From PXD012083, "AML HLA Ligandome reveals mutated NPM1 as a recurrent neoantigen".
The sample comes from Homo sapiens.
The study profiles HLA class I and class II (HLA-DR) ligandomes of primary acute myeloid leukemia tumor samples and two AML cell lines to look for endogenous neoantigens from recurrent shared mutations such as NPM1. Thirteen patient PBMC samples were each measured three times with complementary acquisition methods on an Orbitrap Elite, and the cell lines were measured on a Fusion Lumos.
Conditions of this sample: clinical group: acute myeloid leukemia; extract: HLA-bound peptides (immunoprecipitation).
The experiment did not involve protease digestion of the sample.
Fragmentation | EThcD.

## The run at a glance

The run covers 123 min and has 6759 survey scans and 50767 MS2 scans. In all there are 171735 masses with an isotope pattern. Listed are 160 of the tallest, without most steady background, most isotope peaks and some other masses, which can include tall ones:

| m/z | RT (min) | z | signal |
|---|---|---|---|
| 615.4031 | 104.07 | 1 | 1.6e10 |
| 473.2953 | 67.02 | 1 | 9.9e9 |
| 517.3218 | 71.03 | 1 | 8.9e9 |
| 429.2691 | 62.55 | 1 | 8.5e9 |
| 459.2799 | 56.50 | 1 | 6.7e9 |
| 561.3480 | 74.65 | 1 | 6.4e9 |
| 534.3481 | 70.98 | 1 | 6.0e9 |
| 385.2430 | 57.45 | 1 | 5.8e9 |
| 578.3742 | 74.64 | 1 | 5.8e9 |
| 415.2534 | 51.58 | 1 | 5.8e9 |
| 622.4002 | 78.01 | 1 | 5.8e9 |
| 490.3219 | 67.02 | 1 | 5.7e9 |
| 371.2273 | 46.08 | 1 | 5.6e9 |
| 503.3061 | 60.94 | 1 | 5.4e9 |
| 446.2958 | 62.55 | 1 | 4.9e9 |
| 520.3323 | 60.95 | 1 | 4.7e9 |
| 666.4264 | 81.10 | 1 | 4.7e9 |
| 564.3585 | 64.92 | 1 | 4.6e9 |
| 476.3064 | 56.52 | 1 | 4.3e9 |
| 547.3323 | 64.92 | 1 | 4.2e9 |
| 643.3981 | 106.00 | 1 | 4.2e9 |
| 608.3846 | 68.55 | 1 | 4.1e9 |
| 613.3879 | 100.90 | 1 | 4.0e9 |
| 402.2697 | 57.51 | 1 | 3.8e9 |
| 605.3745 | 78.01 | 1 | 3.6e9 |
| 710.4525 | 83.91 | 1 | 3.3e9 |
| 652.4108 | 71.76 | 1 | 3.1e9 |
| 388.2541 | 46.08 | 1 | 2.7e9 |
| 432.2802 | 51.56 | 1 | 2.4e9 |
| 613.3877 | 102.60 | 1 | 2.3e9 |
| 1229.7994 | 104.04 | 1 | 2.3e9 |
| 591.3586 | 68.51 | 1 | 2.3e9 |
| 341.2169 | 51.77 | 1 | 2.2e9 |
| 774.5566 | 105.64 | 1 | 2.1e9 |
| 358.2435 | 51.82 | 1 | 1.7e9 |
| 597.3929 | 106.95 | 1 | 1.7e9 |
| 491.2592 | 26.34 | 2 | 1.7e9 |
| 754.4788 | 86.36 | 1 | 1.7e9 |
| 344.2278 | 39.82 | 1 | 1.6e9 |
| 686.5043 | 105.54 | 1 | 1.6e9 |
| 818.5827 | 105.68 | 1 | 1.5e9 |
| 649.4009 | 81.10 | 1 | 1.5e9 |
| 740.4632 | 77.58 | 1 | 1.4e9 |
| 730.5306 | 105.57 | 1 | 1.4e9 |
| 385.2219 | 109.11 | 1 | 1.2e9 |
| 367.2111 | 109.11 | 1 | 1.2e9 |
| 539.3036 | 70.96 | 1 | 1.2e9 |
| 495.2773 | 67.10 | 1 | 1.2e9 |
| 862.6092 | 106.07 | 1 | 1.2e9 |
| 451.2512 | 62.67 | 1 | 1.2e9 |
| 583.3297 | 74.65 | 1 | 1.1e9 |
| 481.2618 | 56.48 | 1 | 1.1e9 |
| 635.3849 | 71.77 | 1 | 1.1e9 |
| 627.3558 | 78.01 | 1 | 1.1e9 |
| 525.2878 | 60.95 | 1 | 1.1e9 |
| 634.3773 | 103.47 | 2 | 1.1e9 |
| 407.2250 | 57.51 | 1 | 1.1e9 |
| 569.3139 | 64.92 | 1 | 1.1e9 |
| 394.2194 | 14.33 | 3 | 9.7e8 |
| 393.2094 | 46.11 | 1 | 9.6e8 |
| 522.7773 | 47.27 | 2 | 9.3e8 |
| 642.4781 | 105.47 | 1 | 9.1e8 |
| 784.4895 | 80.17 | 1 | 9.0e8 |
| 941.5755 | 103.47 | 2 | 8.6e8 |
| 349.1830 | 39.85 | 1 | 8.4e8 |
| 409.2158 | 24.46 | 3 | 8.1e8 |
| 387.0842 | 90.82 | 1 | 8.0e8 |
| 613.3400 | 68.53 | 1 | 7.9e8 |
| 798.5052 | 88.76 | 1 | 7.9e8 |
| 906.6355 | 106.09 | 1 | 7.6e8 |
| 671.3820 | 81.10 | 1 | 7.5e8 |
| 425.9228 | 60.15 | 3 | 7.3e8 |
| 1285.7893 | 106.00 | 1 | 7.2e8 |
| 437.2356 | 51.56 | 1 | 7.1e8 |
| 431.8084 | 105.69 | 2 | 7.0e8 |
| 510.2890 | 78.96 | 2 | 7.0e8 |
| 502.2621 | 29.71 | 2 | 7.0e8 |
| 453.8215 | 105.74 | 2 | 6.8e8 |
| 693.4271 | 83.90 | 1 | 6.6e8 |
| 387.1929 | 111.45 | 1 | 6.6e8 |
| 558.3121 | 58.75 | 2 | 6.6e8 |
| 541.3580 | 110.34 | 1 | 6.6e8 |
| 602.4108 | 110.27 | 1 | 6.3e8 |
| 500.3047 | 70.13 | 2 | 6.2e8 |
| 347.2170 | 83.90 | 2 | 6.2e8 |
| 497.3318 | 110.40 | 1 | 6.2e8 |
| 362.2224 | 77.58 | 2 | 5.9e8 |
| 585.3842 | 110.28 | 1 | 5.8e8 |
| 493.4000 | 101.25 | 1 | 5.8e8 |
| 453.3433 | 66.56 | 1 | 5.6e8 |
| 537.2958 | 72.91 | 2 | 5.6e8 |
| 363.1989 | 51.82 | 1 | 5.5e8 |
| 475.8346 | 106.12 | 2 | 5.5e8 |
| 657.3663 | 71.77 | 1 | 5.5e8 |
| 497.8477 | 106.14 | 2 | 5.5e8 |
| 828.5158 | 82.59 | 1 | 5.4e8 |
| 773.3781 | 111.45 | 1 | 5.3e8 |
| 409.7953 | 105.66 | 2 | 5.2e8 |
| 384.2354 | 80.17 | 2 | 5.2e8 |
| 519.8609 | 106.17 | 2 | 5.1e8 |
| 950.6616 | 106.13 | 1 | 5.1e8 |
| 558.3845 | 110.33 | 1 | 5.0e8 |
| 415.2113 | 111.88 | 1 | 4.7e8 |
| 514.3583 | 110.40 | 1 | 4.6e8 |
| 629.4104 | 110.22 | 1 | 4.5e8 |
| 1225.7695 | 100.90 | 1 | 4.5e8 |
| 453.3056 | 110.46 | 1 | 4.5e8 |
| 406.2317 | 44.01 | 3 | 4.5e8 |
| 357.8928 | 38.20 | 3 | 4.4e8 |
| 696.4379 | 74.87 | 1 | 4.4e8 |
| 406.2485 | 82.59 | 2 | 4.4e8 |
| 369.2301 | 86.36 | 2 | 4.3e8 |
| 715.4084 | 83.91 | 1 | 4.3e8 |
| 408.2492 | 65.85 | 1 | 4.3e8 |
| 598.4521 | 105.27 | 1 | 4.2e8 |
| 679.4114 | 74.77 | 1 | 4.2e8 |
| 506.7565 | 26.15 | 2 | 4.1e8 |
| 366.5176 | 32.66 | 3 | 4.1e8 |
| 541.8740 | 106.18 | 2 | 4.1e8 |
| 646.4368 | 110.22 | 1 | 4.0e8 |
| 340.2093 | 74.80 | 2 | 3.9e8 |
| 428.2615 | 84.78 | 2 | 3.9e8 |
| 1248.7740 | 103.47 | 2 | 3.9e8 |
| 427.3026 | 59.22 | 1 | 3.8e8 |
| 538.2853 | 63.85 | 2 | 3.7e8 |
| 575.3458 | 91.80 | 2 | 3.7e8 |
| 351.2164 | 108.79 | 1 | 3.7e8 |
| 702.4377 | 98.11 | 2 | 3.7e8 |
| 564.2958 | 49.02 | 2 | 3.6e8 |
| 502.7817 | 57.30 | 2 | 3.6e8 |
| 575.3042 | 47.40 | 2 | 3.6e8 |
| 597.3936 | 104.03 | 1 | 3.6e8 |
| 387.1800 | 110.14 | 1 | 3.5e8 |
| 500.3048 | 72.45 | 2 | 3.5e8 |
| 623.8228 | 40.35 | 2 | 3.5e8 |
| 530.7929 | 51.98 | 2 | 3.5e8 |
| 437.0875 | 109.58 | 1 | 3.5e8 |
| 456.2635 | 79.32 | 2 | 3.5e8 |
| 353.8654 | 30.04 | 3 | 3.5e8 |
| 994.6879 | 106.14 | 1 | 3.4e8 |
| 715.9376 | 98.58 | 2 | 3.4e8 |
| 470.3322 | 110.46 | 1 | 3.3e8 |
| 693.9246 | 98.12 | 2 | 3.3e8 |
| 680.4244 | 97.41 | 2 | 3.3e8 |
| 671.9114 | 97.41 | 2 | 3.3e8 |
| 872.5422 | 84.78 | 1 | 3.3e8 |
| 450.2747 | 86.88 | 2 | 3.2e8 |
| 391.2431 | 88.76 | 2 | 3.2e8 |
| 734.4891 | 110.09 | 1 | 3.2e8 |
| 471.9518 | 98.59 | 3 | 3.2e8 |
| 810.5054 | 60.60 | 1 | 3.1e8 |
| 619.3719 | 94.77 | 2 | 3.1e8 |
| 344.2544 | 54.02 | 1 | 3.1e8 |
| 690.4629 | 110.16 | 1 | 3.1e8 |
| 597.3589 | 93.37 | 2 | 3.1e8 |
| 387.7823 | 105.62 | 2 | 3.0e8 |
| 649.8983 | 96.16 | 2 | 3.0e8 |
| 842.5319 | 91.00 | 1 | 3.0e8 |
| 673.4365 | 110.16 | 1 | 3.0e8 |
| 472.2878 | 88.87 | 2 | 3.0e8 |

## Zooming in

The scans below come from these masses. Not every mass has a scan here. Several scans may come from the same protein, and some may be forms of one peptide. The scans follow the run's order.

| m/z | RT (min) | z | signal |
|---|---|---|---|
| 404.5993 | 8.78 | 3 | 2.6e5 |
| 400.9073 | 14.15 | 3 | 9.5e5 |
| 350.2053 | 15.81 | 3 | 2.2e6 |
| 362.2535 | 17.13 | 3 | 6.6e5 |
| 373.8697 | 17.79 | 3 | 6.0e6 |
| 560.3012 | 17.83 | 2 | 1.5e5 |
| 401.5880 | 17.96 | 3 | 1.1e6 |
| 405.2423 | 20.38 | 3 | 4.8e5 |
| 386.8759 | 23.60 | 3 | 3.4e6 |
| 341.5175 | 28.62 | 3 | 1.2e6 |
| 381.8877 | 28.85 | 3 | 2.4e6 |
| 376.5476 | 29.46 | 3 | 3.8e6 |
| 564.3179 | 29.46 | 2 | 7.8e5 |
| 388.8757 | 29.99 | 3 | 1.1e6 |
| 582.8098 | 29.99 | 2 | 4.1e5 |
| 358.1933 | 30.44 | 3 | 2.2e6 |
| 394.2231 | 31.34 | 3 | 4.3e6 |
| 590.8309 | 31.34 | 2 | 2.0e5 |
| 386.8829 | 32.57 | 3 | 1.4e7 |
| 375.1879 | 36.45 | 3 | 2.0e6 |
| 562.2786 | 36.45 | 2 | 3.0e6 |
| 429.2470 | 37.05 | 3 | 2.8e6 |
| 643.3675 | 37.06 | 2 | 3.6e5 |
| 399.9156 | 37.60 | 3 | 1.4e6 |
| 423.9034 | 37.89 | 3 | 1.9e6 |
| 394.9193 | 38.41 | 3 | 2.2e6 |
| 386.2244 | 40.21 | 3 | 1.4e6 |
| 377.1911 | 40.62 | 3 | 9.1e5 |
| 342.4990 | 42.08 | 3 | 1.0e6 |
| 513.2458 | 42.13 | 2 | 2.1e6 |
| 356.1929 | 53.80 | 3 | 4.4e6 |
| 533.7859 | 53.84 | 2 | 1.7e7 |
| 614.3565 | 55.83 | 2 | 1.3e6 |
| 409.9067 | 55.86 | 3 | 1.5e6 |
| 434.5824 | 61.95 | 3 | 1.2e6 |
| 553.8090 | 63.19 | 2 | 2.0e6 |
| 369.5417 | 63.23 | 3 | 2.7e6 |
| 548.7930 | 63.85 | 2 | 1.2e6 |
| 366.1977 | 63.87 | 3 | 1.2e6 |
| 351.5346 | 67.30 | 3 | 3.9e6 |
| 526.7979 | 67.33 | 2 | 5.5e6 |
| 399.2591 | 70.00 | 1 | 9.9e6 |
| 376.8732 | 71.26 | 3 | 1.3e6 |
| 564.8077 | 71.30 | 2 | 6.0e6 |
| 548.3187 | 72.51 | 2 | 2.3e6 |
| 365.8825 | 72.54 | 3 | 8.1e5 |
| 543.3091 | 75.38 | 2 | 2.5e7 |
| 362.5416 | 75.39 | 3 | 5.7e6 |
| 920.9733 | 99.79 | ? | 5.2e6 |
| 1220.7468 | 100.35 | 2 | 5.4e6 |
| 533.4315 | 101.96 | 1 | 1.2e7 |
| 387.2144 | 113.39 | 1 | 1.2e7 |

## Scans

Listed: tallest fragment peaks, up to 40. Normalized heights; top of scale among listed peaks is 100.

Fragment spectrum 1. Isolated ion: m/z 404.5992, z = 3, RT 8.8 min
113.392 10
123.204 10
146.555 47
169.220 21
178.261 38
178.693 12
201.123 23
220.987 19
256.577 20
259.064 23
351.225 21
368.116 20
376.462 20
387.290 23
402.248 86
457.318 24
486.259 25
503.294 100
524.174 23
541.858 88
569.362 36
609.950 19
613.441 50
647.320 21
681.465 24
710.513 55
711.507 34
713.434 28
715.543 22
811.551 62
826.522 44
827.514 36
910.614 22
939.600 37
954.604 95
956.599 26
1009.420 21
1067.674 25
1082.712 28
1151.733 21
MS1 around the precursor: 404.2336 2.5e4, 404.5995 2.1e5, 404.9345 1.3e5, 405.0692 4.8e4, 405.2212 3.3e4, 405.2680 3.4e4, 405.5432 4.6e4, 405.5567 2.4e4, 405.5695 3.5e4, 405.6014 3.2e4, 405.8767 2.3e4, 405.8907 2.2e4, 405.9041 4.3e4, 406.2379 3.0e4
Fragment assignments:
613.441	y5
387.290	z3
710.513	z6
811.551	z7
939.600	z8
1067.674	z9
486.259	b4
402.248	c3
503.294	c4
713.434	c6
826.522	c7
954.604	c8
1082.712	c9
541.858	c9^2
Assignment: KQQTIPLKKK
Certainty: 99%
Alternative assignments: none found
Protein: HAUS augmin-like complex subunit 1 (HAUS1, Q96CS2)

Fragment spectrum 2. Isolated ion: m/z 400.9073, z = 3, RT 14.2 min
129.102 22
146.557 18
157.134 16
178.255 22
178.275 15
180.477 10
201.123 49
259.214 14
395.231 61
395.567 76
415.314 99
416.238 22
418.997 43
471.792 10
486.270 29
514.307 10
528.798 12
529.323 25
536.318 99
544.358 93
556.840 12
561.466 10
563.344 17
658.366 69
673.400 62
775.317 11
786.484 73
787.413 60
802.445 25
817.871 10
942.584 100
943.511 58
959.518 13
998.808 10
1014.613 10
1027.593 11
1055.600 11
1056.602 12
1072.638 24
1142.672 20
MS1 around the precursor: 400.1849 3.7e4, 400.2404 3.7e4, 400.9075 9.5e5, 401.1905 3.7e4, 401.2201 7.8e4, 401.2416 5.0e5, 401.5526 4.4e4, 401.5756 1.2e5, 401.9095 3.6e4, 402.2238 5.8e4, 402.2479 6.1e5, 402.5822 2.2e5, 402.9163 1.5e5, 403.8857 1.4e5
Fragment assignments:
959.518	y7
416.238	z3
529.323	z4
658.366	z5
787.413	z6
943.511	z7
1056.602	z8
528.798	z8^2
259.214	c2
415.314	c3
544.358	c4
673.400	c5
786.484	c6
942.584	c7
471.792	c7^2
536.318	c8^2
129.102	y1-H2O
395.231	precursor-NH3^3
395.567	precursor-NH3^3 iso1
Assignment: KLREELREK
Certainty: 99%
Alternative assignments: none found
Protein: THAP domain-containing protein 11 (THAP11, Q96EK4)

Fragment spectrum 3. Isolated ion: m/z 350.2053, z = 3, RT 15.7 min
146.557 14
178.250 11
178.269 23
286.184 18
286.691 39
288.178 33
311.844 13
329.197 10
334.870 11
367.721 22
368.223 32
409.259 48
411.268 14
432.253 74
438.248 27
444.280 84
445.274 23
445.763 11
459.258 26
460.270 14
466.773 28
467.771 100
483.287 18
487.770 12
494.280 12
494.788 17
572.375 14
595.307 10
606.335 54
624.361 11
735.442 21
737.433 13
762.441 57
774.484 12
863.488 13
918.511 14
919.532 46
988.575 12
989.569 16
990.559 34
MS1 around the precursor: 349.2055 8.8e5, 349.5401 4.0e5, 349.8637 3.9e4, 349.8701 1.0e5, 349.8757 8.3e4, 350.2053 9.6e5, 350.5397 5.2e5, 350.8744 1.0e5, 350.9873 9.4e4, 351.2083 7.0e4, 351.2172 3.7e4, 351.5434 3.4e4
Fragment assignments:
606.335	z5
762.441	z6
459.258	b7^2
288.178	c2
444.280	c3
572.375	c4
286.691	c4^2
735.442	c5
368.223	c5^2
432.253	c6^2
467.771	c7^2
Assignment: NRRKYQAL
Certainty: 99%
Alternative assignments: none found
Protein: TCF3 fusion partner (TFPT, P0C1Z6)

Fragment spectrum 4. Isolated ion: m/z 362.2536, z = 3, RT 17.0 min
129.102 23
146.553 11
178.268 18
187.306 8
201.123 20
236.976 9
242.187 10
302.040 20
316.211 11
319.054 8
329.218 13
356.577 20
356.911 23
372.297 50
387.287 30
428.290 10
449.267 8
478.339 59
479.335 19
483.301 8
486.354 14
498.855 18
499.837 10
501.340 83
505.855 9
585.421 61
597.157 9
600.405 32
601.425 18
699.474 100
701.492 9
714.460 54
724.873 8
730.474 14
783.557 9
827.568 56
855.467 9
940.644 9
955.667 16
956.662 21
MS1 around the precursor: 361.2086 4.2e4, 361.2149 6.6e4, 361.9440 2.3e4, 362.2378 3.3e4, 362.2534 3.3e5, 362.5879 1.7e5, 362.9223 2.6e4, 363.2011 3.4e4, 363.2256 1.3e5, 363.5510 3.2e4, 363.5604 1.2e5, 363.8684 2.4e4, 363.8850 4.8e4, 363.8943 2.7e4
Fragment assignments:
730.474	y6
956.662	y8
387.287	z3
486.354	z4
585.421	z5
714.460	z6
940.644	z8
242.187	b2
372.297	c3
501.340	c4
600.405	c5
699.474	c6
827.568	c7
955.667	c8
478.339	c8^2
129.102	y1-H2O
356.577	precursor-NH3^3
356.911	precursor-NH3^3 iso1
Assignment: KLIEVVKKK
Certainty: 99%
Alternative assignments: none found
Protein: DNA topoisomerase 2-beta (TOP2B, Q02880)

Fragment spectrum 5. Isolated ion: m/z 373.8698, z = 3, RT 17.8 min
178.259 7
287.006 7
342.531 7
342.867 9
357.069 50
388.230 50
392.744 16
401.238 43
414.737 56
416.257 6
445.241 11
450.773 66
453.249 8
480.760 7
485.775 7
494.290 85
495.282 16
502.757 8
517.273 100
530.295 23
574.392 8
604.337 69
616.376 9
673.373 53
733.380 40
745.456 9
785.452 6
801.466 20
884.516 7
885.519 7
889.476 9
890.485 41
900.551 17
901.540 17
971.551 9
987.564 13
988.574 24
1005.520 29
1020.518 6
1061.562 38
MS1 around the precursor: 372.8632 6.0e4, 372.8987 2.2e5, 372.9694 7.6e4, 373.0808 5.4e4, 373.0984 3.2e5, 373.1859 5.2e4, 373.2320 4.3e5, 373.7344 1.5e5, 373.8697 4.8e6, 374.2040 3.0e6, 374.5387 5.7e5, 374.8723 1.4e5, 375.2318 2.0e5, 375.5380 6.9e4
Fragment assignments:
453.249	y7^2
1020.518	y8
604.337	z5
733.380	z6
889.476	z7
445.241	z7^2
502.757	z8^2
485.775	b8^2
388.230	c3
517.273	c4
673.373	c5
801.466	c6
401.238	c6^2
900.551	c7
450.773	c7^2
987.564	c8
494.290	c8^2
890.485	z7+H
1005.520	z8+H
Assignment: VDRERKVSM
Certainty: 99%
Alternative assignments: none found
Protein: Casein kinase I isoform epsilon (CSNK1E, P49674)

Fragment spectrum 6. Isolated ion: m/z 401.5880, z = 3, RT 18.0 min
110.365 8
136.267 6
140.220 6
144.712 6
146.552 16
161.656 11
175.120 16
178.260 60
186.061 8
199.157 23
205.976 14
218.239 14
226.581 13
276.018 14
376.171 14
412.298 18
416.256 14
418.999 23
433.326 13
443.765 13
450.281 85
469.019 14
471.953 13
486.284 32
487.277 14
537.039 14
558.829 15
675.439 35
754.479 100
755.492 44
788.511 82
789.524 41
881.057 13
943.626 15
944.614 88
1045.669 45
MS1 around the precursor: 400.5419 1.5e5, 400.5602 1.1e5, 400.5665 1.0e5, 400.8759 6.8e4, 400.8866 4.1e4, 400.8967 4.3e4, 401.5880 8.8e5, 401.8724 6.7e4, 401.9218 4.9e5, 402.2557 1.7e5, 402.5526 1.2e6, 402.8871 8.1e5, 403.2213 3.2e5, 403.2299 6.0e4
Fragment assignments:
175.120	y1
416.256	z3
754.479	z6
450.281	c3
675.439	c5
788.511	c6
944.614	c7
1045.669	c8
755.492	z6+H
Assignment: RIYKPLRTR
Certainty: 99%
Alternative assignments: none found
Protein: Ribosome biogenesis protein BOP1 (BOP1, Q14137)

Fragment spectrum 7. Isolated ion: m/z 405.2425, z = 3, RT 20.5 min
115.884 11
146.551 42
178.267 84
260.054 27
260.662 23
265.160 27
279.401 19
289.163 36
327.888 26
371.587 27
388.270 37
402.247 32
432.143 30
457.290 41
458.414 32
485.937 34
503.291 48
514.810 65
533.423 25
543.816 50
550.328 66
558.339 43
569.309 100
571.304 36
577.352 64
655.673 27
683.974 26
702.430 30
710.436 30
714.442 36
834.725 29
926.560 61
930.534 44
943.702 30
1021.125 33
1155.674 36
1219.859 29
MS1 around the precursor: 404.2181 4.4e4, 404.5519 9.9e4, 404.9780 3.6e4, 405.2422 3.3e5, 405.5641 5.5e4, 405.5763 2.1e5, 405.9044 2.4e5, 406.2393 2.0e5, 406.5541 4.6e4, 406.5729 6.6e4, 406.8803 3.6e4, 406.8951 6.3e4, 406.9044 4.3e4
Fragment assignments:
926.560	z8
289.163	c2
402.247	c3
558.339	c4
714.442	c5
457.290	c7^2
514.810	c8^2
550.328	c9^2
Assignment: DRLRRKADAL
Certainty: 99%
Alternative assignments: none found
Protein: DnaJ homolog subfamily B member 14 (DNAJB14, Q8TBM8)

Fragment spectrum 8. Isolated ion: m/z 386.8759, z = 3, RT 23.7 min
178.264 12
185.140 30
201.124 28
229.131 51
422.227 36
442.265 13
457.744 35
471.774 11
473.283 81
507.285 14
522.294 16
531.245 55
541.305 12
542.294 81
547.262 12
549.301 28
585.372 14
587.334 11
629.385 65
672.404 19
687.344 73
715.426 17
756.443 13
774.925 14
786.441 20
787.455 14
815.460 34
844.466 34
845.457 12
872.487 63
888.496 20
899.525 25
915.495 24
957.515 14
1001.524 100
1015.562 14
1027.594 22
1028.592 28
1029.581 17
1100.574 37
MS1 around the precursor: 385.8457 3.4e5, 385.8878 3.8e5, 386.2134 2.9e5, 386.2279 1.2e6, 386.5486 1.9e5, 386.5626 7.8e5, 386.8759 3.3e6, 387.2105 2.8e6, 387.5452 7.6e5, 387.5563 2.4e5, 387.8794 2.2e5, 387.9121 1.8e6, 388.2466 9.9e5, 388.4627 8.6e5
Fragment assignments:
547.262	y4
1029.581	y8
531.245	z4
687.344	z5
422.227	z6^2
457.744	z7^2
507.285	z8^2
473.283	c4
629.385	c5
815.460	c6
872.487	c7
1001.524	c8
915.495	z7+H
201.124	a2
Assignment: EVARRWGER
Certainty: 99%
Alternative assignments: none found
Protein: Friend leukemia integration 1 transcription factor (FLI1, Q01543) (or a close relative)

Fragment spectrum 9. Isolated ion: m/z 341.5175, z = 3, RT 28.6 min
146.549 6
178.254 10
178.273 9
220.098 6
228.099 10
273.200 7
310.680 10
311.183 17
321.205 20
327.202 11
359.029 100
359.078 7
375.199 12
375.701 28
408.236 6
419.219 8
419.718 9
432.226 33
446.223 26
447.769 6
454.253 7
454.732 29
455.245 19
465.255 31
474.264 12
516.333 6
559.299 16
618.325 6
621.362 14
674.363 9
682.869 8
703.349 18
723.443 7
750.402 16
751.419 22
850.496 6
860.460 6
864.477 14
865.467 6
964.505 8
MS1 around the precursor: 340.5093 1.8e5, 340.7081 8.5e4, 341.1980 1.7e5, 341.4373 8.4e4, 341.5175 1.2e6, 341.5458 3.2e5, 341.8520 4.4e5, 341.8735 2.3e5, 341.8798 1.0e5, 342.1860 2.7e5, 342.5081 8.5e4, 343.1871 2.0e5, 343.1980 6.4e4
Fragment assignments:
419.219	y4
559.299	z5
703.349	z7
446.223	b8^2
321.205	c2
408.236	c3
465.255	c4
621.362	c5
311.183	c5^2
750.402	c6
375.701	c6^2
454.732	c8^2
860.460	z8+H
Assignment: FRSGRESAL
Certainty: 99%
Alternative assignments: none found
Protein: von Willebrand factor A domain-containing protein 1 (VWA1, Q6PCB0)

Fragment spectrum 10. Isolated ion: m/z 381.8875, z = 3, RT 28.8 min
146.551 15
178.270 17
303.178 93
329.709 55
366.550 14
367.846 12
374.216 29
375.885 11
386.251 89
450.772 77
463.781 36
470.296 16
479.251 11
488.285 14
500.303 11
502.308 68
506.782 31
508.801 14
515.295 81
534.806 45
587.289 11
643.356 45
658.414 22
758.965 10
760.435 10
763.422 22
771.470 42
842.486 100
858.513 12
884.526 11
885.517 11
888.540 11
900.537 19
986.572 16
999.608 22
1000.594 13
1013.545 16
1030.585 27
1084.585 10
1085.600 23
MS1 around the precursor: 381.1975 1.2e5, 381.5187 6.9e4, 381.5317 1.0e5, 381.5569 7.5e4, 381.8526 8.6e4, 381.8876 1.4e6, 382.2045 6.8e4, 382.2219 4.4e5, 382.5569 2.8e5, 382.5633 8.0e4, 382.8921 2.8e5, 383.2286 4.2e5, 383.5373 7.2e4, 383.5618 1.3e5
Fragment assignments:
858.513	y7
643.356	z5
842.486	z7
506.782	b8^2
303.178	c2
374.216	c3
502.308	c4
658.414	c5
329.709	c5^2
386.251	c6^2
900.537	c7
450.772	c7^2
515.295	c8^2
375.885	precursor-H2O^3
Assignment: ERAKRLEEI
Certainty: 99%
Alternative assignments: none found
Protein: Eukaryotic translation initiation factor 3 subunit A (EIF3A, Q14152)

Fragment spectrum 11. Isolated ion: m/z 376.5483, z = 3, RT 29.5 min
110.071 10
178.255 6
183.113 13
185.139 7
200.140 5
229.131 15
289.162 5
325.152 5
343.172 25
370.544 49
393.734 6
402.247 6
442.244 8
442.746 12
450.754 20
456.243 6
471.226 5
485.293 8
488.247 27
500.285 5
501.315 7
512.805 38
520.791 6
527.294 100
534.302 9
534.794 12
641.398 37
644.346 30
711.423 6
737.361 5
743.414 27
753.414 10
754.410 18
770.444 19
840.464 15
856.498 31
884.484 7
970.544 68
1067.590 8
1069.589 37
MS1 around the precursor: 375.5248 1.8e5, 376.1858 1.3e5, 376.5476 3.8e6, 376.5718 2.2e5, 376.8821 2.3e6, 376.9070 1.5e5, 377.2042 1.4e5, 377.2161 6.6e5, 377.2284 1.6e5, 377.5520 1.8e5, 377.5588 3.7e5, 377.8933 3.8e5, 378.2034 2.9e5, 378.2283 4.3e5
Fragment assignments:
289.162	y2
402.247	y3
501.315	y4
393.734	y6^2
450.754	y7^2
500.285	y8^2
485.293	z4
641.398	z5
770.444	z6
884.484	z7
442.746	z7^2
471.226	b4
488.247	c4
644.346	c5
743.414	c6
856.498	c7
970.544	c8
442.244	y7-NH3^2
325.152	b3-NH3
200.140	a2
370.544	precursor-H2O^3
Assignment: QVNERVLNR
Certainty: 99%
Alternative assignments: none found
Protein: TCF3 fusion partner (TFPT, P0C1Z6)

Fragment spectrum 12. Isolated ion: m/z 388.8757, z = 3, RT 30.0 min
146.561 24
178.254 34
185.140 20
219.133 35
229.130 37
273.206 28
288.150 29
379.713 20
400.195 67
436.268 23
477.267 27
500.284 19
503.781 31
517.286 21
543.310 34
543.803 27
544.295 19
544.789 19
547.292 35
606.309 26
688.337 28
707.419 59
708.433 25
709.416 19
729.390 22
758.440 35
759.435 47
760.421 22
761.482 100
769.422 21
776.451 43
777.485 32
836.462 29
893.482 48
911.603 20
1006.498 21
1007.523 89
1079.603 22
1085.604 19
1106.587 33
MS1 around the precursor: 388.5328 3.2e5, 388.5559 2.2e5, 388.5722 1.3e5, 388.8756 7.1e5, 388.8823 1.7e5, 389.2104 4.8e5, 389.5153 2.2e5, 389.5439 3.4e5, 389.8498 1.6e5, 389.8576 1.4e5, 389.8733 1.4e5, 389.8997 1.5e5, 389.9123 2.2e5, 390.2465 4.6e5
Fragment assignments:
503.781	y8^2
547.292	y9^2
707.419	c6
836.462	c7
893.482	c8
1007.523	c9
Assignment: ASVYIREGNR
Certainty: 99%
Alternative assignments: none found
Protein: MAU2 chromatid cohesion factor homolog (MAU2, Q9Y6X3)

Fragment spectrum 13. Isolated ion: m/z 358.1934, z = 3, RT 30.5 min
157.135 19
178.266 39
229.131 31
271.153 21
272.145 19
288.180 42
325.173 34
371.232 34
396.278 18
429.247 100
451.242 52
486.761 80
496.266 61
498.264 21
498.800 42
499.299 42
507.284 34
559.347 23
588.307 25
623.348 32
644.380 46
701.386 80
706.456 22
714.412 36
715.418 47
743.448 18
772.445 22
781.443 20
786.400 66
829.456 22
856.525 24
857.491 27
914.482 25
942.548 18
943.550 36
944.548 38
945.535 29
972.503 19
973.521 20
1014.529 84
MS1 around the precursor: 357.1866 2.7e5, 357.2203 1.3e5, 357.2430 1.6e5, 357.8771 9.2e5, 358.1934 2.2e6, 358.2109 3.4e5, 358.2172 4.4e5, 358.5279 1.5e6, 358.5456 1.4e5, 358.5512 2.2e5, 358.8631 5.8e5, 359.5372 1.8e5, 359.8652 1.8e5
Fragment assignments:
623.348	z5
786.400	z6
271.153	b2
288.180	c2
451.242	c3
588.307	c4
701.386	c5
857.491	c6
429.247	c6^2
972.503	c7
486.761	c7^2
Assignment: NRYHIRDV
Certainty: 99%
Alternative assignments: none found
Protein: Asparagine--tRNA ligase, cytoplasmic (NARS1, O43776)

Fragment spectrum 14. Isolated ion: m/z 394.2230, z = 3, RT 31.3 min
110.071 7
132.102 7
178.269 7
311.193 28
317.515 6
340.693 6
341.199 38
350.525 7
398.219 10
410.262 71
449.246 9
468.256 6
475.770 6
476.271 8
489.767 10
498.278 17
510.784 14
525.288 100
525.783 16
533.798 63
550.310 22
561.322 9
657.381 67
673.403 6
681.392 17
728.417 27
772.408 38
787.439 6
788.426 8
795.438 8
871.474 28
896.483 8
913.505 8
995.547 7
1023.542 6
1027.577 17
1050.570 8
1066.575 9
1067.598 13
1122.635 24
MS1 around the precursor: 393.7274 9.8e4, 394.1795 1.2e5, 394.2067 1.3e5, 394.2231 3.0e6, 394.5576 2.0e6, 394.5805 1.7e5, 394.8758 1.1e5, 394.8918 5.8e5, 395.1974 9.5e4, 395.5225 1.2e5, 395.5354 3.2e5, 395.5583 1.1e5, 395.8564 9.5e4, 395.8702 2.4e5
Fragment assignments:
132.102	y1
673.403	y6
788.426	y7
657.381	z6
772.408	z7
871.474	z8
1027.577	z9
489.767	b8^2
311.193	c2
410.262	c3
525.288	c4
681.392	c5
341.199	c5^2
795.438	c6
398.219	c6^2
896.483	c7
995.547	c8
498.278	c8^2
1066.575	c9
533.798	c9^2
110.071	immonium H
Assignment: HRVDRNTVAL
Certainty: 99%
Alternative assignments: none found
Protein: Coiled-coil domain-containing protein 106 (CCDC106, Q9BWC9)

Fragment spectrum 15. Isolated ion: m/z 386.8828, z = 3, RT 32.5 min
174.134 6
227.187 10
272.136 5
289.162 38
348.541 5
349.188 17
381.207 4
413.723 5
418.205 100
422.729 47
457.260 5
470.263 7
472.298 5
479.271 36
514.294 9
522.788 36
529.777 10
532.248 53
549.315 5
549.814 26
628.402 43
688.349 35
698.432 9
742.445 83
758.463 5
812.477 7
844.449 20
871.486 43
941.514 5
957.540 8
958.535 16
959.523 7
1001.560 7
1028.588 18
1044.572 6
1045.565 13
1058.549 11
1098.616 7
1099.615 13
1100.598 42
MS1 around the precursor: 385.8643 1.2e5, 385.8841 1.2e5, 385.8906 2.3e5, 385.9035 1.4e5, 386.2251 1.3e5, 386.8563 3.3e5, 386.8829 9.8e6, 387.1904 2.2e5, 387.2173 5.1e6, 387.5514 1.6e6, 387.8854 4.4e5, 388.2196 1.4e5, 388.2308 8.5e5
Fragment assignments:
758.463	y6
348.541	y8^3
472.298	z4
628.402	z5
742.445	z6
871.486	z7
514.294	z8^2
272.136	b2
289.162	c2
418.205	c3
532.248	c4
688.349	c5
844.449	c6
422.729	c6^2
957.540	c7
479.271	c7^2
1044.572	c8
522.788	c8^2
381.207	precursor-NH3^3
Assignment: DRENRRISI
Certainty: 99%
Alternative assignments: none found
Protein: Nuclear RNA export factor 1 (NXF1, Q9UBU9)

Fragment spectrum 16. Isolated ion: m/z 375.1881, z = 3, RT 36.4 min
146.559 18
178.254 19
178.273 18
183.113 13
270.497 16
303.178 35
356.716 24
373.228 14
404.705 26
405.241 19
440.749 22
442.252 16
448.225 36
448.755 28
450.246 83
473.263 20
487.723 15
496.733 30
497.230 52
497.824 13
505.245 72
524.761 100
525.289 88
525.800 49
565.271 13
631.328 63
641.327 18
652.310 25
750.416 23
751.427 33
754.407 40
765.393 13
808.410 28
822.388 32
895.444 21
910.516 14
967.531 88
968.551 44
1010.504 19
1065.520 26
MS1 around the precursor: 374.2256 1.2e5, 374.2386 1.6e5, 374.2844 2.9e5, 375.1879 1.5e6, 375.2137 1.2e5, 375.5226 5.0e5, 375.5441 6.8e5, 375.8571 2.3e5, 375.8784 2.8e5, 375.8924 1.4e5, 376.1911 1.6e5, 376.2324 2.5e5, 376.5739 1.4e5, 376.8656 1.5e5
Fragment assignments:
473.263	z4
822.388	z7
496.733	b8^2
303.178	c2
450.246	c3
565.271	c4
652.310	c5
808.410	c6
404.705	c6^2
895.444	c7
448.225	c7^2
505.245	c8^2
487.723	b8-H2O^2
Assignment: ERFDSRSNL
Certainty: 99%
Alternative assignments: none found
Protein: Zinc finger and BTB domain-containing protein 25 (ZBTB25, P24278)

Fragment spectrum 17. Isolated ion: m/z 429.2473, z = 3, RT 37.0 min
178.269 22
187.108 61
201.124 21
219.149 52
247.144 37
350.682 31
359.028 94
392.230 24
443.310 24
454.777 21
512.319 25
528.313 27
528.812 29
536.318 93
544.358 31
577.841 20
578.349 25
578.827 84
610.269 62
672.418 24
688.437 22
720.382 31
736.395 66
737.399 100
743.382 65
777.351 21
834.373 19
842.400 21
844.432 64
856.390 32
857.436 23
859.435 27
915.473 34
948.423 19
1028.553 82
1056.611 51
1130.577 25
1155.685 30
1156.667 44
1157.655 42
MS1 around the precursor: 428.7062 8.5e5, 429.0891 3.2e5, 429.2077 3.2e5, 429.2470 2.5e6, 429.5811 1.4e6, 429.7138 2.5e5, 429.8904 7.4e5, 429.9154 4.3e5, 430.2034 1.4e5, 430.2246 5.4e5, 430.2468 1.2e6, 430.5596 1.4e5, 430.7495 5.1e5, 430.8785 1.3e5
Fragment assignments:
688.437	y6
536.318	y9^2
443.310	z4
544.358	z5
672.418	z6
454.777	z8^2
528.313	z9^2
577.841	z10^2
743.382	c6
844.432	c7
915.473	c8
1028.553	c9
578.827	c10^2
1155.685	z10+H
187.108	a2
219.149	int(VF-CO)
247.144	int(VF)
528.812	z9^2 iso1
Assignment: DVFVHQTAIKK
Certainty: 99%
Alternative assignments: none found
Protein: Y-box-binding protein 1 (YBX1, P67809) (or a close relative)

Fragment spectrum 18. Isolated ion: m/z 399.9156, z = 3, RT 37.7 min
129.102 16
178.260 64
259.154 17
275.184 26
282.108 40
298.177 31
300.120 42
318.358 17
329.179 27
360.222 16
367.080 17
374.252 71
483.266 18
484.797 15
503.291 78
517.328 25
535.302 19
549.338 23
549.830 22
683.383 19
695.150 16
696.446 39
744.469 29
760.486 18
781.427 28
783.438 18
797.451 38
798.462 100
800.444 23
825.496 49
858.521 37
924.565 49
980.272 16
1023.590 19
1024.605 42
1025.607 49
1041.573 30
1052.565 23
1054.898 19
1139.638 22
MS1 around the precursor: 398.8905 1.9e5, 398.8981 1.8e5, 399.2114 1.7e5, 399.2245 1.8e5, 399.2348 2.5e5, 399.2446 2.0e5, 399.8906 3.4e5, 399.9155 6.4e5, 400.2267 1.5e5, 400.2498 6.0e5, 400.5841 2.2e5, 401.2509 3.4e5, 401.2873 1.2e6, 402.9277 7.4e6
Fragment assignments: no assignments
Assignment: unidentified

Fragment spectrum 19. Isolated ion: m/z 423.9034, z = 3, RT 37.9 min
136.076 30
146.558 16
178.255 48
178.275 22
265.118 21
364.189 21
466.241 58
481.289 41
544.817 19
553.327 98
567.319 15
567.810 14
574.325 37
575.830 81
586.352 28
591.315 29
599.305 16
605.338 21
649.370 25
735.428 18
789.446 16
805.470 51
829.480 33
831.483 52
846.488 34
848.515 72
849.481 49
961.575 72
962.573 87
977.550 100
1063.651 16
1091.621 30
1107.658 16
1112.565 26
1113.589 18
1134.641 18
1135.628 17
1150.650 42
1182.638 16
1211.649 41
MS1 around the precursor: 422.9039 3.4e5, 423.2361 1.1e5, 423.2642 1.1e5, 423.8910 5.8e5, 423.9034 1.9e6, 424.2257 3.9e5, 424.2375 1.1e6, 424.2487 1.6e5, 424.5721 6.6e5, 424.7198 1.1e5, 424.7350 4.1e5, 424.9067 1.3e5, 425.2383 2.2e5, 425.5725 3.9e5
Fragment assignments:
649.370	z5
805.470	z6
961.575	z7
481.289	z7^2
831.483	b6
544.817	b8^2
466.241	c3
735.428	c5
848.515	c6
977.550	c7
553.327	c8^2
962.573	z7+H
1091.621	z8+H
265.118	a2
136.076	immonium Y
Assignment: YERRLIEKY
Certainty: 99%
Alternative assignments: none found
Protein: Pre-mRNA-processing factor 19 (PRPF19, Q9UMS4)

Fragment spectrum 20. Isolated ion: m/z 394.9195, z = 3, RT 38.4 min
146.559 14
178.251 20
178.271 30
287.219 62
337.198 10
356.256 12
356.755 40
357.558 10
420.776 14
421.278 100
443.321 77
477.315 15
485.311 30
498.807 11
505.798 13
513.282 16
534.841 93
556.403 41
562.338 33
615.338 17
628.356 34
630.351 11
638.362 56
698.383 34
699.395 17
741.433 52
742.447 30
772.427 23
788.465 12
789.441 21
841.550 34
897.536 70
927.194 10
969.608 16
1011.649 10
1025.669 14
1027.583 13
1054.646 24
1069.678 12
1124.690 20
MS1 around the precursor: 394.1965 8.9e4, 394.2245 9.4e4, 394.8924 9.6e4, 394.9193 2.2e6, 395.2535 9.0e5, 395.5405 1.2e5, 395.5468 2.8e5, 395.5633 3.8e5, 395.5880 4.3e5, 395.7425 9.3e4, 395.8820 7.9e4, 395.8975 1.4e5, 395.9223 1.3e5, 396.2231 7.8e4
Fragment assignments:
628.356	z5
741.433	z6
897.536	z7
287.219	c2
443.321	c3
556.403	c4
356.755	c5^2
841.550	c6
421.278	c6^2
969.608	c7
485.311	c7^2
534.841	c8^2
742.447	z6+H
1054.646	z8+H
513.282	int(REQV)
Assignment: LRRLREQVL
Certainty: 99%
Alternative assignments: none found
Protein: Chromodomain-helicase-DNA-binding protein 8 (CHD8, Q9HCK8)

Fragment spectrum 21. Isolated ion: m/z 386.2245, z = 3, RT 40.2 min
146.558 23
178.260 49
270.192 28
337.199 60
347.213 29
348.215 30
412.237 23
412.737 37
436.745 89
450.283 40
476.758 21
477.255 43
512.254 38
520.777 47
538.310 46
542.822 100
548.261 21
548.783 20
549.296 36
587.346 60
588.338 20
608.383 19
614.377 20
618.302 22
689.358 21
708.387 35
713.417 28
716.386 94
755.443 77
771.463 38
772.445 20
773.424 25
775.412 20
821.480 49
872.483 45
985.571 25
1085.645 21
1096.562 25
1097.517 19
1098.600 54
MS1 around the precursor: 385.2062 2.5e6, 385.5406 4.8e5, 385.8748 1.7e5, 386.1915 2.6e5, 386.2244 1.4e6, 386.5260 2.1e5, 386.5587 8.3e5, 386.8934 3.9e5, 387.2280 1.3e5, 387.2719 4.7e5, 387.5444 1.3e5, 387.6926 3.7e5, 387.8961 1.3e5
Fragment assignments:
587.346	y5
708.387	z6
821.480	z7
337.199	c2
450.283	c3
716.386	c5
872.483	c6
436.745	c6^2
985.571	c7
542.822	c8^2
Assignment: YRLHERLVA
Certainty: 99%
Alternative assignments: none found
Protein: Plectin (PLEC, Q15149)

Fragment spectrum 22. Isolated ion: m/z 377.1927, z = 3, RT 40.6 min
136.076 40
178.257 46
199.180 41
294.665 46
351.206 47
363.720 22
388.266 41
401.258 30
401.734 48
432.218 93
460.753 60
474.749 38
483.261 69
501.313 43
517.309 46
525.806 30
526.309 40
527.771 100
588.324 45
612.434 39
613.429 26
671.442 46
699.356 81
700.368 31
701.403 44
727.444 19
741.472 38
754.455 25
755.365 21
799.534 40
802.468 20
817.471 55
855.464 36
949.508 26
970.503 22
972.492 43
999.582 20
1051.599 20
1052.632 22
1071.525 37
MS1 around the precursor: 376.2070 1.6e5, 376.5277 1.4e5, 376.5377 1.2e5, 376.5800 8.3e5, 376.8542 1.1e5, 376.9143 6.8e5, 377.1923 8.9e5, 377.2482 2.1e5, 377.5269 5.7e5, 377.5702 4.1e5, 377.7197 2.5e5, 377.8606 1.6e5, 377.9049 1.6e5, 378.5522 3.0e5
Fragment assignments:
699.356	z5
855.464	z6
474.749	b7^2
432.218	c3
588.324	c4
294.665	c4^2
701.403	c5
351.206	c5^2
802.468	c6
401.734	c6^2
483.261	c7^2
700.368	z5+H
136.076	immonium Y
Assignment: EERRITYY
Certainty: 99%
Alternative assignments: none found
Protein: Eukaryotic translation initiation factor 3 subunit A (EIF3A, Q14152)

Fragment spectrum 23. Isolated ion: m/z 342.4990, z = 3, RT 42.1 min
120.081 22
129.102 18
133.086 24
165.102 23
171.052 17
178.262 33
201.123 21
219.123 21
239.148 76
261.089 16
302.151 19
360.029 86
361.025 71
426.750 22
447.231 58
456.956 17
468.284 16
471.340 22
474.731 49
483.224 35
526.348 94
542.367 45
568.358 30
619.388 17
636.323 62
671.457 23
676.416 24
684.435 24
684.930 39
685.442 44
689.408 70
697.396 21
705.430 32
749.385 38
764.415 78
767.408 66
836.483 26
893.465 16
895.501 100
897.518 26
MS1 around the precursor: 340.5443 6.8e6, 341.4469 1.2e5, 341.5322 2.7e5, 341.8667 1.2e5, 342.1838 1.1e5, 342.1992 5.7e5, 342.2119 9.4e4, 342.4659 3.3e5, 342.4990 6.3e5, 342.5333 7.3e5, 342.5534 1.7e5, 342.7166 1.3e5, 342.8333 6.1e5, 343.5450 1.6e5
Fragment assignments:
749.385	z6
261.089	b2
636.323	c5
764.415	c6
893.465	c7
447.231	c7^2
Assignment: MEVKMKEM
Certainty: 95%
Alternative assignments: none found
Protein: THAP domain-containing protein 11 (THAP11, Q96EK4)

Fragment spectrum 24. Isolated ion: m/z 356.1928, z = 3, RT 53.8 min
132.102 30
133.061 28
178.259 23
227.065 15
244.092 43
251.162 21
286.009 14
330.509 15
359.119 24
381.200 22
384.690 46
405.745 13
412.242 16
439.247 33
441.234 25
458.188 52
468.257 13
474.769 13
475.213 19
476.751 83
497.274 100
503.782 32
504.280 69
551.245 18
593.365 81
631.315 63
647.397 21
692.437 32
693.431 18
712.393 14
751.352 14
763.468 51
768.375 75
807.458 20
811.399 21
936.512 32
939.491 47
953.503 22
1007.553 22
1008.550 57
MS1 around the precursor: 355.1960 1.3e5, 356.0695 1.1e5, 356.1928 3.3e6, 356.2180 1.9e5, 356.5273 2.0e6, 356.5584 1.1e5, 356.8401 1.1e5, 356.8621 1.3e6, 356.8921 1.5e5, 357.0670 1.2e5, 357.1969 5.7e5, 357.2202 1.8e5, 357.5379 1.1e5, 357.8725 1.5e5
Fragment assignments:
132.102	y1
412.242	y7^2
593.365	z5
692.437	z6
807.458	z7
468.257	z8^2
244.092	b2
359.119	b3
458.188	b4
751.352	b6
133.061	c1
475.213	c4
631.315	c5
768.375	c6
384.690	c6^2
441.234	c7^2
476.751	c8^2
227.065	b2-NH3
Assignment: DQDVRHLAL
Certainty: 99%
Alternative assignments: none found
Protein: Dedicator of cytokinesis protein 10 (DOCK10, Q96BY6)

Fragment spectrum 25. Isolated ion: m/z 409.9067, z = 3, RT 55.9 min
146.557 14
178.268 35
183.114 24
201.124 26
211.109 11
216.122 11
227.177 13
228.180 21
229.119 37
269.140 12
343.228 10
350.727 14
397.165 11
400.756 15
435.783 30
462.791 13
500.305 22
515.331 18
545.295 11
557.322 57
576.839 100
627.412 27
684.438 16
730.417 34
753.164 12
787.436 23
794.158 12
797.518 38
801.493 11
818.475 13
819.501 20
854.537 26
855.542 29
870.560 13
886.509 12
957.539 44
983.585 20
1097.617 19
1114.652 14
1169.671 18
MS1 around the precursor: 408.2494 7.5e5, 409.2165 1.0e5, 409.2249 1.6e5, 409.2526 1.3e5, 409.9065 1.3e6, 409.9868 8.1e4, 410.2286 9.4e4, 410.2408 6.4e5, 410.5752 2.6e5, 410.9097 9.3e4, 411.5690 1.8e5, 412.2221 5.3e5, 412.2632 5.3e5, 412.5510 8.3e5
Fragment assignments:
515.331	y5
350.727	y7^2
870.560	y9
435.783	y9^2
500.305	y10^2
343.228	z3
627.412	z6
684.438	z7
797.518	z8
854.537	z9
983.585	z10
229.119	b2
545.295	c5
730.417	c7
787.436	c8
886.509	c9
957.539	c10
557.322	c11^2
855.542	z9+H
211.109	b2-H2O
397.165	b4-H2O
201.124	a2
Assignment: EVEGLGKGVARL
Certainty: 99%
Alternative assignments: none found
Protein: Plectin (PLEC, Q15149)

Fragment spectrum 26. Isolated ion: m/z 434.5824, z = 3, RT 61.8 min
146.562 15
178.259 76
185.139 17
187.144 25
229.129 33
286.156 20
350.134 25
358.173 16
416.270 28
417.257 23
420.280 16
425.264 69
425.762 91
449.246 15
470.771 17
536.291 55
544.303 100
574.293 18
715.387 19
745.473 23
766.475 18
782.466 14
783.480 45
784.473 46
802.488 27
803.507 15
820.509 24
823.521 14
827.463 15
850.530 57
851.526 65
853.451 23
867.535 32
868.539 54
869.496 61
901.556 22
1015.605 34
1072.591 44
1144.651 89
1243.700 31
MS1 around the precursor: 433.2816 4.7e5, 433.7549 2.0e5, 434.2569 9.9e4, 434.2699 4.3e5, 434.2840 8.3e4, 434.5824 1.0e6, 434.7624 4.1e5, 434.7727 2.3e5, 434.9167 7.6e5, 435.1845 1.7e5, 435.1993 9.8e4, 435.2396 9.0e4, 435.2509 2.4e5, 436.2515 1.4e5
Fragment assignments:
574.293	y5
470.771	y8^2
544.303	y9^2
827.463	z7
536.291	z9^2
745.473	c6
802.488	c7
901.556	c8
1015.605	c9
1144.651	c10
286.156	y2-H2O
715.387	z6+H
1072.591	z9+H
187.144	a2
Assignment: TIFPLRGVNER
Certainty: 99%
Alternative assignments: none found
Protein: THAP domain-containing protein 11 (THAP11, Q96EK4)

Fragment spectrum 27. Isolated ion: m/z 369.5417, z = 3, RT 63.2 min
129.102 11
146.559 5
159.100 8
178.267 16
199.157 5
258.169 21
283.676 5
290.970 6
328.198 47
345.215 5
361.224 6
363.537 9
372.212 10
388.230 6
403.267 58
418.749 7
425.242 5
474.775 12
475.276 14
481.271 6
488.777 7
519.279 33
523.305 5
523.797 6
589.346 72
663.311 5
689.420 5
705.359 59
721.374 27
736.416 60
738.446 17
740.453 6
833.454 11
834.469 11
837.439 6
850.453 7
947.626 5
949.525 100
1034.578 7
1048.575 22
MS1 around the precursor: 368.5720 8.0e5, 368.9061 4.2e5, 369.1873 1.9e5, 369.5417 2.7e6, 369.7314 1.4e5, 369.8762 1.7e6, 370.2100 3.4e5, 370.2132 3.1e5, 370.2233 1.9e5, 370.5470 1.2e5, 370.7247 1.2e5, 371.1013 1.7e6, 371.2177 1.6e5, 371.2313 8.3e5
Fragment assignments:
388.230	y3
721.374	y5
425.242	y6^2
474.775	y7^2
159.100	z1
258.169	z2
372.212	z3
519.279	z4
705.359	z5
833.454	z6
403.267	c4
589.346	c5
736.416	c6
850.453	c7
949.525	c8
1034.578	z8+H
363.537	precursor-H2O^3
Assignment: GTVKWFNVR
Certainty: 99%
Alternative assignments: none found
Protein: Y-box-binding protein 1 (YBX1, P67809) (or a close relative)

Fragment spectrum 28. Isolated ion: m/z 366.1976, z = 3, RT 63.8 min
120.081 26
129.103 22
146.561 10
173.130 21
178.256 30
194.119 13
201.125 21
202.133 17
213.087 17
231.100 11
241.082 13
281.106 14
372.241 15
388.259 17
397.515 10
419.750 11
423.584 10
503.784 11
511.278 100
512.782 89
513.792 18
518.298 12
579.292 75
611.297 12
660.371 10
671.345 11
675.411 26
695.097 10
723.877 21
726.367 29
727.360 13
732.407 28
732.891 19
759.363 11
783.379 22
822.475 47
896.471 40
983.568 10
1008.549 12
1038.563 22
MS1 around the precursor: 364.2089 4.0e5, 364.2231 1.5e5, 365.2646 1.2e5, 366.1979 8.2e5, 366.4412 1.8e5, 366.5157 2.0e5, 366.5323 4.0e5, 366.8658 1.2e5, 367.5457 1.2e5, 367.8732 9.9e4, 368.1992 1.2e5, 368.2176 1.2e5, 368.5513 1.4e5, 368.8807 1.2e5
Fragment assignments:
388.259	y4
419.750	y7^2
202.133	z2
372.241	z4
675.411	z6
822.475	z7
579.292	c4
726.367	c5
783.379	c6
896.471	c7
512.782	c8^2
201.125	y2-NH3
518.298	y5-NH3
241.082	b2-H2O
231.100	a2
120.081	immonium F
Assignment: EEFRFGIKA
Certainty: 99%
Alternative assignments: none found
Protein: HAUS augmin-like complex subunit 1 (HAUS1, Q96CS2)

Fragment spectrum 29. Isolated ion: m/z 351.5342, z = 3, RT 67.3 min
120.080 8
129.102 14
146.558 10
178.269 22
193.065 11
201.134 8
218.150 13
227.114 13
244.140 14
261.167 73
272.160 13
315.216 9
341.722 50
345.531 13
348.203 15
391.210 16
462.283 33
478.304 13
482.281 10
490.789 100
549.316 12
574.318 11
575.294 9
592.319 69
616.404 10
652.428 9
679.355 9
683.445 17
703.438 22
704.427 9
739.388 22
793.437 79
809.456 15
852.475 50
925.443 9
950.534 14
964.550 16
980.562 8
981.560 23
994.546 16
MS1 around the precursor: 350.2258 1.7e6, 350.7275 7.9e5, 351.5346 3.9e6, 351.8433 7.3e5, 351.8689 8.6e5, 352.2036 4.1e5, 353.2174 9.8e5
Fragment assignments:
218.150	y2
478.304	y4
809.456	y7
315.216	z3
462.283	z4
549.316	z5
793.437	z7
244.140	b2
391.210	b3
575.294	b5
261.167	c2
592.319	c5
739.388	c6
852.475	c7
980.562	c8
490.789	c8^2
227.114	b2-NH3
345.531	precursor-H2O^3
120.080	immonium F
Assignment: SRFPSFLKA
Certainty: 99%
Alternative assignments: none found
Protein: RNA-binding protein 42 (RBM42, Q9BTD8)

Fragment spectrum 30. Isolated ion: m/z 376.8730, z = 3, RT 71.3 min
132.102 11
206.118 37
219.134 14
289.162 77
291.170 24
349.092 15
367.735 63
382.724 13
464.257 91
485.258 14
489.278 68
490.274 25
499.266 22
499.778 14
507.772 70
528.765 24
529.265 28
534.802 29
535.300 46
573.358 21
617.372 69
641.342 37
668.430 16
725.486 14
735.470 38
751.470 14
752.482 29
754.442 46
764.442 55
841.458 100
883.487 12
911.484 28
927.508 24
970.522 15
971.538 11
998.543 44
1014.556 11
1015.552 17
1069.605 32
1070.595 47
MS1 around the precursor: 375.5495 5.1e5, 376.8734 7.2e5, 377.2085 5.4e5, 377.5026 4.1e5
Fragment assignments:
132.102	y1
219.134	y2
529.265	y4
641.342	z5
841.458	z7
289.162	c2
489.278	c4
617.372	c5
764.442	c6
382.724	c6^2
927.508	c7
464.257	c7^2
507.772	c8^2
Assignment: DRSLKFYSL
Certainty: 99%
Alternative assignments: none found
Protein: Pre-mRNA-processing factor 19 (PRPF19, Q9UMS4)

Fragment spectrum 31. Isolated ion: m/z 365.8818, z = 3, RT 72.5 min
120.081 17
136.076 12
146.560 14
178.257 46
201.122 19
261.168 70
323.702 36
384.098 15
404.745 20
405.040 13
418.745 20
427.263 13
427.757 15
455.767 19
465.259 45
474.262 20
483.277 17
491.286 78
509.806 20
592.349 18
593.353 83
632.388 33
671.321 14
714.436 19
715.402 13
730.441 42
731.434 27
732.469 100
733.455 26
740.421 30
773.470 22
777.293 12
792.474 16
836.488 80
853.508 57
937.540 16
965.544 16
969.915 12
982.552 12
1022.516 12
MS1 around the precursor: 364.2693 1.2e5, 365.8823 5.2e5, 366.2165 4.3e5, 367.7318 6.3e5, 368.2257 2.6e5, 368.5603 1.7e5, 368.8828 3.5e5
Fragment assignments:
632.388	z5
836.488	b7
418.745	b7^2
261.168	c2
465.259	c4
593.353	c5
740.421	c6
853.508	c7
427.263	c7^2
491.286	c8^2
474.262	b8-NH3^2
592.349	c5-H
120.081	immonium F
Assignment: SRFGKFIQL
Certainty: 99%
Alternative assignments: none found
Protein: Unconventional myosin-XIX (MYO19, Q96H55)

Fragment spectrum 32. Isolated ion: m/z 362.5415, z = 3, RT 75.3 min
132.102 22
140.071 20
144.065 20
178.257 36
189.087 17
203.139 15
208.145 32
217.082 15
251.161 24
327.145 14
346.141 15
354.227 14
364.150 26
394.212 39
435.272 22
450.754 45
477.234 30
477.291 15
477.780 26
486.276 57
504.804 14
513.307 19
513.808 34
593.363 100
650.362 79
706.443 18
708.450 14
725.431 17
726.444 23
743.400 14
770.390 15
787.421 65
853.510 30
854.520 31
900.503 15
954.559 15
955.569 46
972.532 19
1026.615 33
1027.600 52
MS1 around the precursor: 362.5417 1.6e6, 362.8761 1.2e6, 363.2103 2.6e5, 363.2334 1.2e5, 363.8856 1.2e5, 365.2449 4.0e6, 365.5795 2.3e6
Fragment assignments:
132.102	y1
203.139	y2
435.272	y7^2
593.363	z5
706.443	z6
853.510	z7
954.559	z8
477.780	z8^2
217.082	b2
364.150	b3
477.234	b4
770.390	b6
650.362	c5
787.421	c6
394.212	c6^2
900.503	c7
450.754	c7^2
486.276	c8^2
854.520	z7+H
955.569	z8+H
346.141	b3-H2O
189.087	a2
Assignment: DTFIRHIAL
Certainty: 99%
Alternative assignments: none found
Protein: Putative neutrophil cytosol factor 1B (NCF1B, A6NI72) (or a close relative)

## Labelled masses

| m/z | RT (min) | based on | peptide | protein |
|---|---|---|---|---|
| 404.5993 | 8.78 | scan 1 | KQQTIPLKKK | HAUS1 |
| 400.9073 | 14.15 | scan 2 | KLREELREK | THAP11 |
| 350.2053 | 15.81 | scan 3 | NRRKYQAL | TFPT |
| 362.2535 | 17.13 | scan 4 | KLIEVVKKK | TOP2B |
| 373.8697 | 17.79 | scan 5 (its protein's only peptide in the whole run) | VDRERKVSM | CSNK1E (rests on one peptide) |
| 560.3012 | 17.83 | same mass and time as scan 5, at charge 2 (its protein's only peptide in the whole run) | VDRERKVSM | CSNK1E (rests on one peptide) |
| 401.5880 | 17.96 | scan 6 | RIYKPLRTR | BOP1 |
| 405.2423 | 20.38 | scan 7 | DRLRRKADAL | DNAJB14 |
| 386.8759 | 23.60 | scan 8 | EVARRWGER | FLI1 (or a close relative) |
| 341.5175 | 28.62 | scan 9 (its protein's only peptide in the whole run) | FRSGRESAL | VWA1 (rests on one peptide) |
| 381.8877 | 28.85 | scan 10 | ERAKRLEEI | EIF3A |
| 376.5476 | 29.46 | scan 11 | QVNERVLNR | TFPT |
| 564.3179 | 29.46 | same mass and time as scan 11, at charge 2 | QVNERVLNR | TFPT |
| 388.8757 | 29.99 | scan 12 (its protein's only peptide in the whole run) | ASVYIREGNR | MAU2 (rests on one peptide) |
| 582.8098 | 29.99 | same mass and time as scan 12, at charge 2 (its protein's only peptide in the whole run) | ASVYIREGNR | MAU2 (rests on one peptide) |
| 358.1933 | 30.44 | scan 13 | NRYHIRDV | NARS1 |
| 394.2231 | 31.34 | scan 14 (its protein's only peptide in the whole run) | HRVDRNTVAL | CCDC106 (rests on one peptide) |
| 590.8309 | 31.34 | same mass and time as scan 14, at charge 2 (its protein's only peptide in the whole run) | HRVDRNTVAL | CCDC106 (rests on one peptide) |
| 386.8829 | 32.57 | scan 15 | DRENRRISI | NXF1 |
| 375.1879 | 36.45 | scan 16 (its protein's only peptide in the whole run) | ERFDSRSNL | ZBTB25 (rests on one peptide) |
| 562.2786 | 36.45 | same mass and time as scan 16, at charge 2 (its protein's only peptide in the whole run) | ERFDSRSNL | ZBTB25 (rests on one peptide) |
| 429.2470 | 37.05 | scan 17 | DVFVHQTAIKK | YBX1 (or a close relative) |
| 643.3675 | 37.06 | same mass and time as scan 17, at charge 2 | DVFVHQTAIKK | YBX1 (or a close relative) |
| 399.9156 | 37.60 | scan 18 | unlabelled | - |
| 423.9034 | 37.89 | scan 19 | YERRLIEKY | PRPF19 |
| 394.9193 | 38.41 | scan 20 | LRRLREQVL | CHD8 |
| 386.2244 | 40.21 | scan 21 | YRLHERLVA | PLEC |
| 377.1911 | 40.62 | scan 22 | EERRITYY | EIF3A |
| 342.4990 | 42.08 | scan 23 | MEVKMKEM | THAP11 |
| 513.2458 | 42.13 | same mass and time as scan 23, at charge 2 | MEVKMKEM | THAP11 |
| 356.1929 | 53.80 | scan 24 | DQDVRHLAL | DOCK10 |
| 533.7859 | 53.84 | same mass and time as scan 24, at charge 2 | DQDVRHLAL | DOCK10 |
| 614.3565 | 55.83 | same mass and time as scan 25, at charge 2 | EVEGLGKGVARL | PLEC |
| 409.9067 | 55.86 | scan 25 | EVEGLGKGVARL | PLEC |
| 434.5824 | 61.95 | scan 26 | TIFPLRGVNER | THAP11 |
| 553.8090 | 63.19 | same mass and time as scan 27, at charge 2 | GTVKWFNVR | YBX1 (or a close relative) |
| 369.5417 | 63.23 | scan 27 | GTVKWFNVR | YBX1 (or a close relative) |
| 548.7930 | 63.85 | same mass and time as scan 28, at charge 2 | EEFRFGIKA | HAUS1 |
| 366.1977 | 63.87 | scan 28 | EEFRFGIKA | HAUS1 |
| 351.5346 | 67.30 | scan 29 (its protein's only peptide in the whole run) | SRFPSFLKA | RBM42 (rests on one peptide) |
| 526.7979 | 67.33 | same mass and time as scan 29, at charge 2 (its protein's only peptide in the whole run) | SRFPSFLKA | RBM42 (rests on one peptide) |
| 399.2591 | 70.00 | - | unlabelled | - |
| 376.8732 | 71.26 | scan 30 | DRSLKFYSL | PRPF19 |
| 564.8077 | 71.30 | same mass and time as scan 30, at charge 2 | DRSLKFYSL | PRPF19 |
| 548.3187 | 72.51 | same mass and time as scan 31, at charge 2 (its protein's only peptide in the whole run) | SRFGKFIQL | MYO19 (rests on one peptide) |
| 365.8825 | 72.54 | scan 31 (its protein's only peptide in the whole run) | SRFGKFIQL | MYO19 (rests on one peptide) |
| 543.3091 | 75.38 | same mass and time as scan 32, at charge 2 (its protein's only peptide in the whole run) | DTFIRHIAL | NCF1B (or a close relative) (rests on one peptide) |
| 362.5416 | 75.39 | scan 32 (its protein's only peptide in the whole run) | DTFIRHIAL | NCF1B (or a close relative) (rests on one peptide) |
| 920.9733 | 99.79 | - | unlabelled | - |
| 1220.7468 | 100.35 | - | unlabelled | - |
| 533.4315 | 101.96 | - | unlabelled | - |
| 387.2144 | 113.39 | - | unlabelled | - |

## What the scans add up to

- Scans 1 and 28: 2 peptides of HAUS augmin-like complex subunit 1 (HAUS1, Q96CS2). These scans cover residues 190-198 and 228-237 of its 278 residues.
- Scans 2, 23 and 26: 3 peptides of THAP domain-containing protein 11 (THAP11, Q96EK4). These scans cover residues 78-88, 271-278 and 291-299 of its 314 residues.
- Scans 3 and 11: 2 peptides of TCF3 fusion partner (TFPT, P0C1Z6). These scans cover residues 78-85 and 94-102 of its 253 residues.
- Scans 10 and 22: 2 peptides of Eukaryotic translation initiation factor 3 subunit A (EIF3A, Q14152). These scans cover residues 699-707 and 800-807 of its 1382 residues.
- Scans 17 and 27: 2 peptides of Y-box-binding protein 1 (YBX1, P67809). These scans cover residues 61-69 and 83-93 of its 324 residues. Each could also come from a close relative.
- Scans 19 and 30: 2 peptides of Pre-mRNA-processing factor 19 (PRPF19, Q9UMS4). These scans cover residues 25-33 and 496-504 of its 504 residues.
- Scans 21 and 25: 2 peptides of Plectin (PLEC, Q15149). These scans cover residues 612-620 and 1169-1180 of its 4684 residues.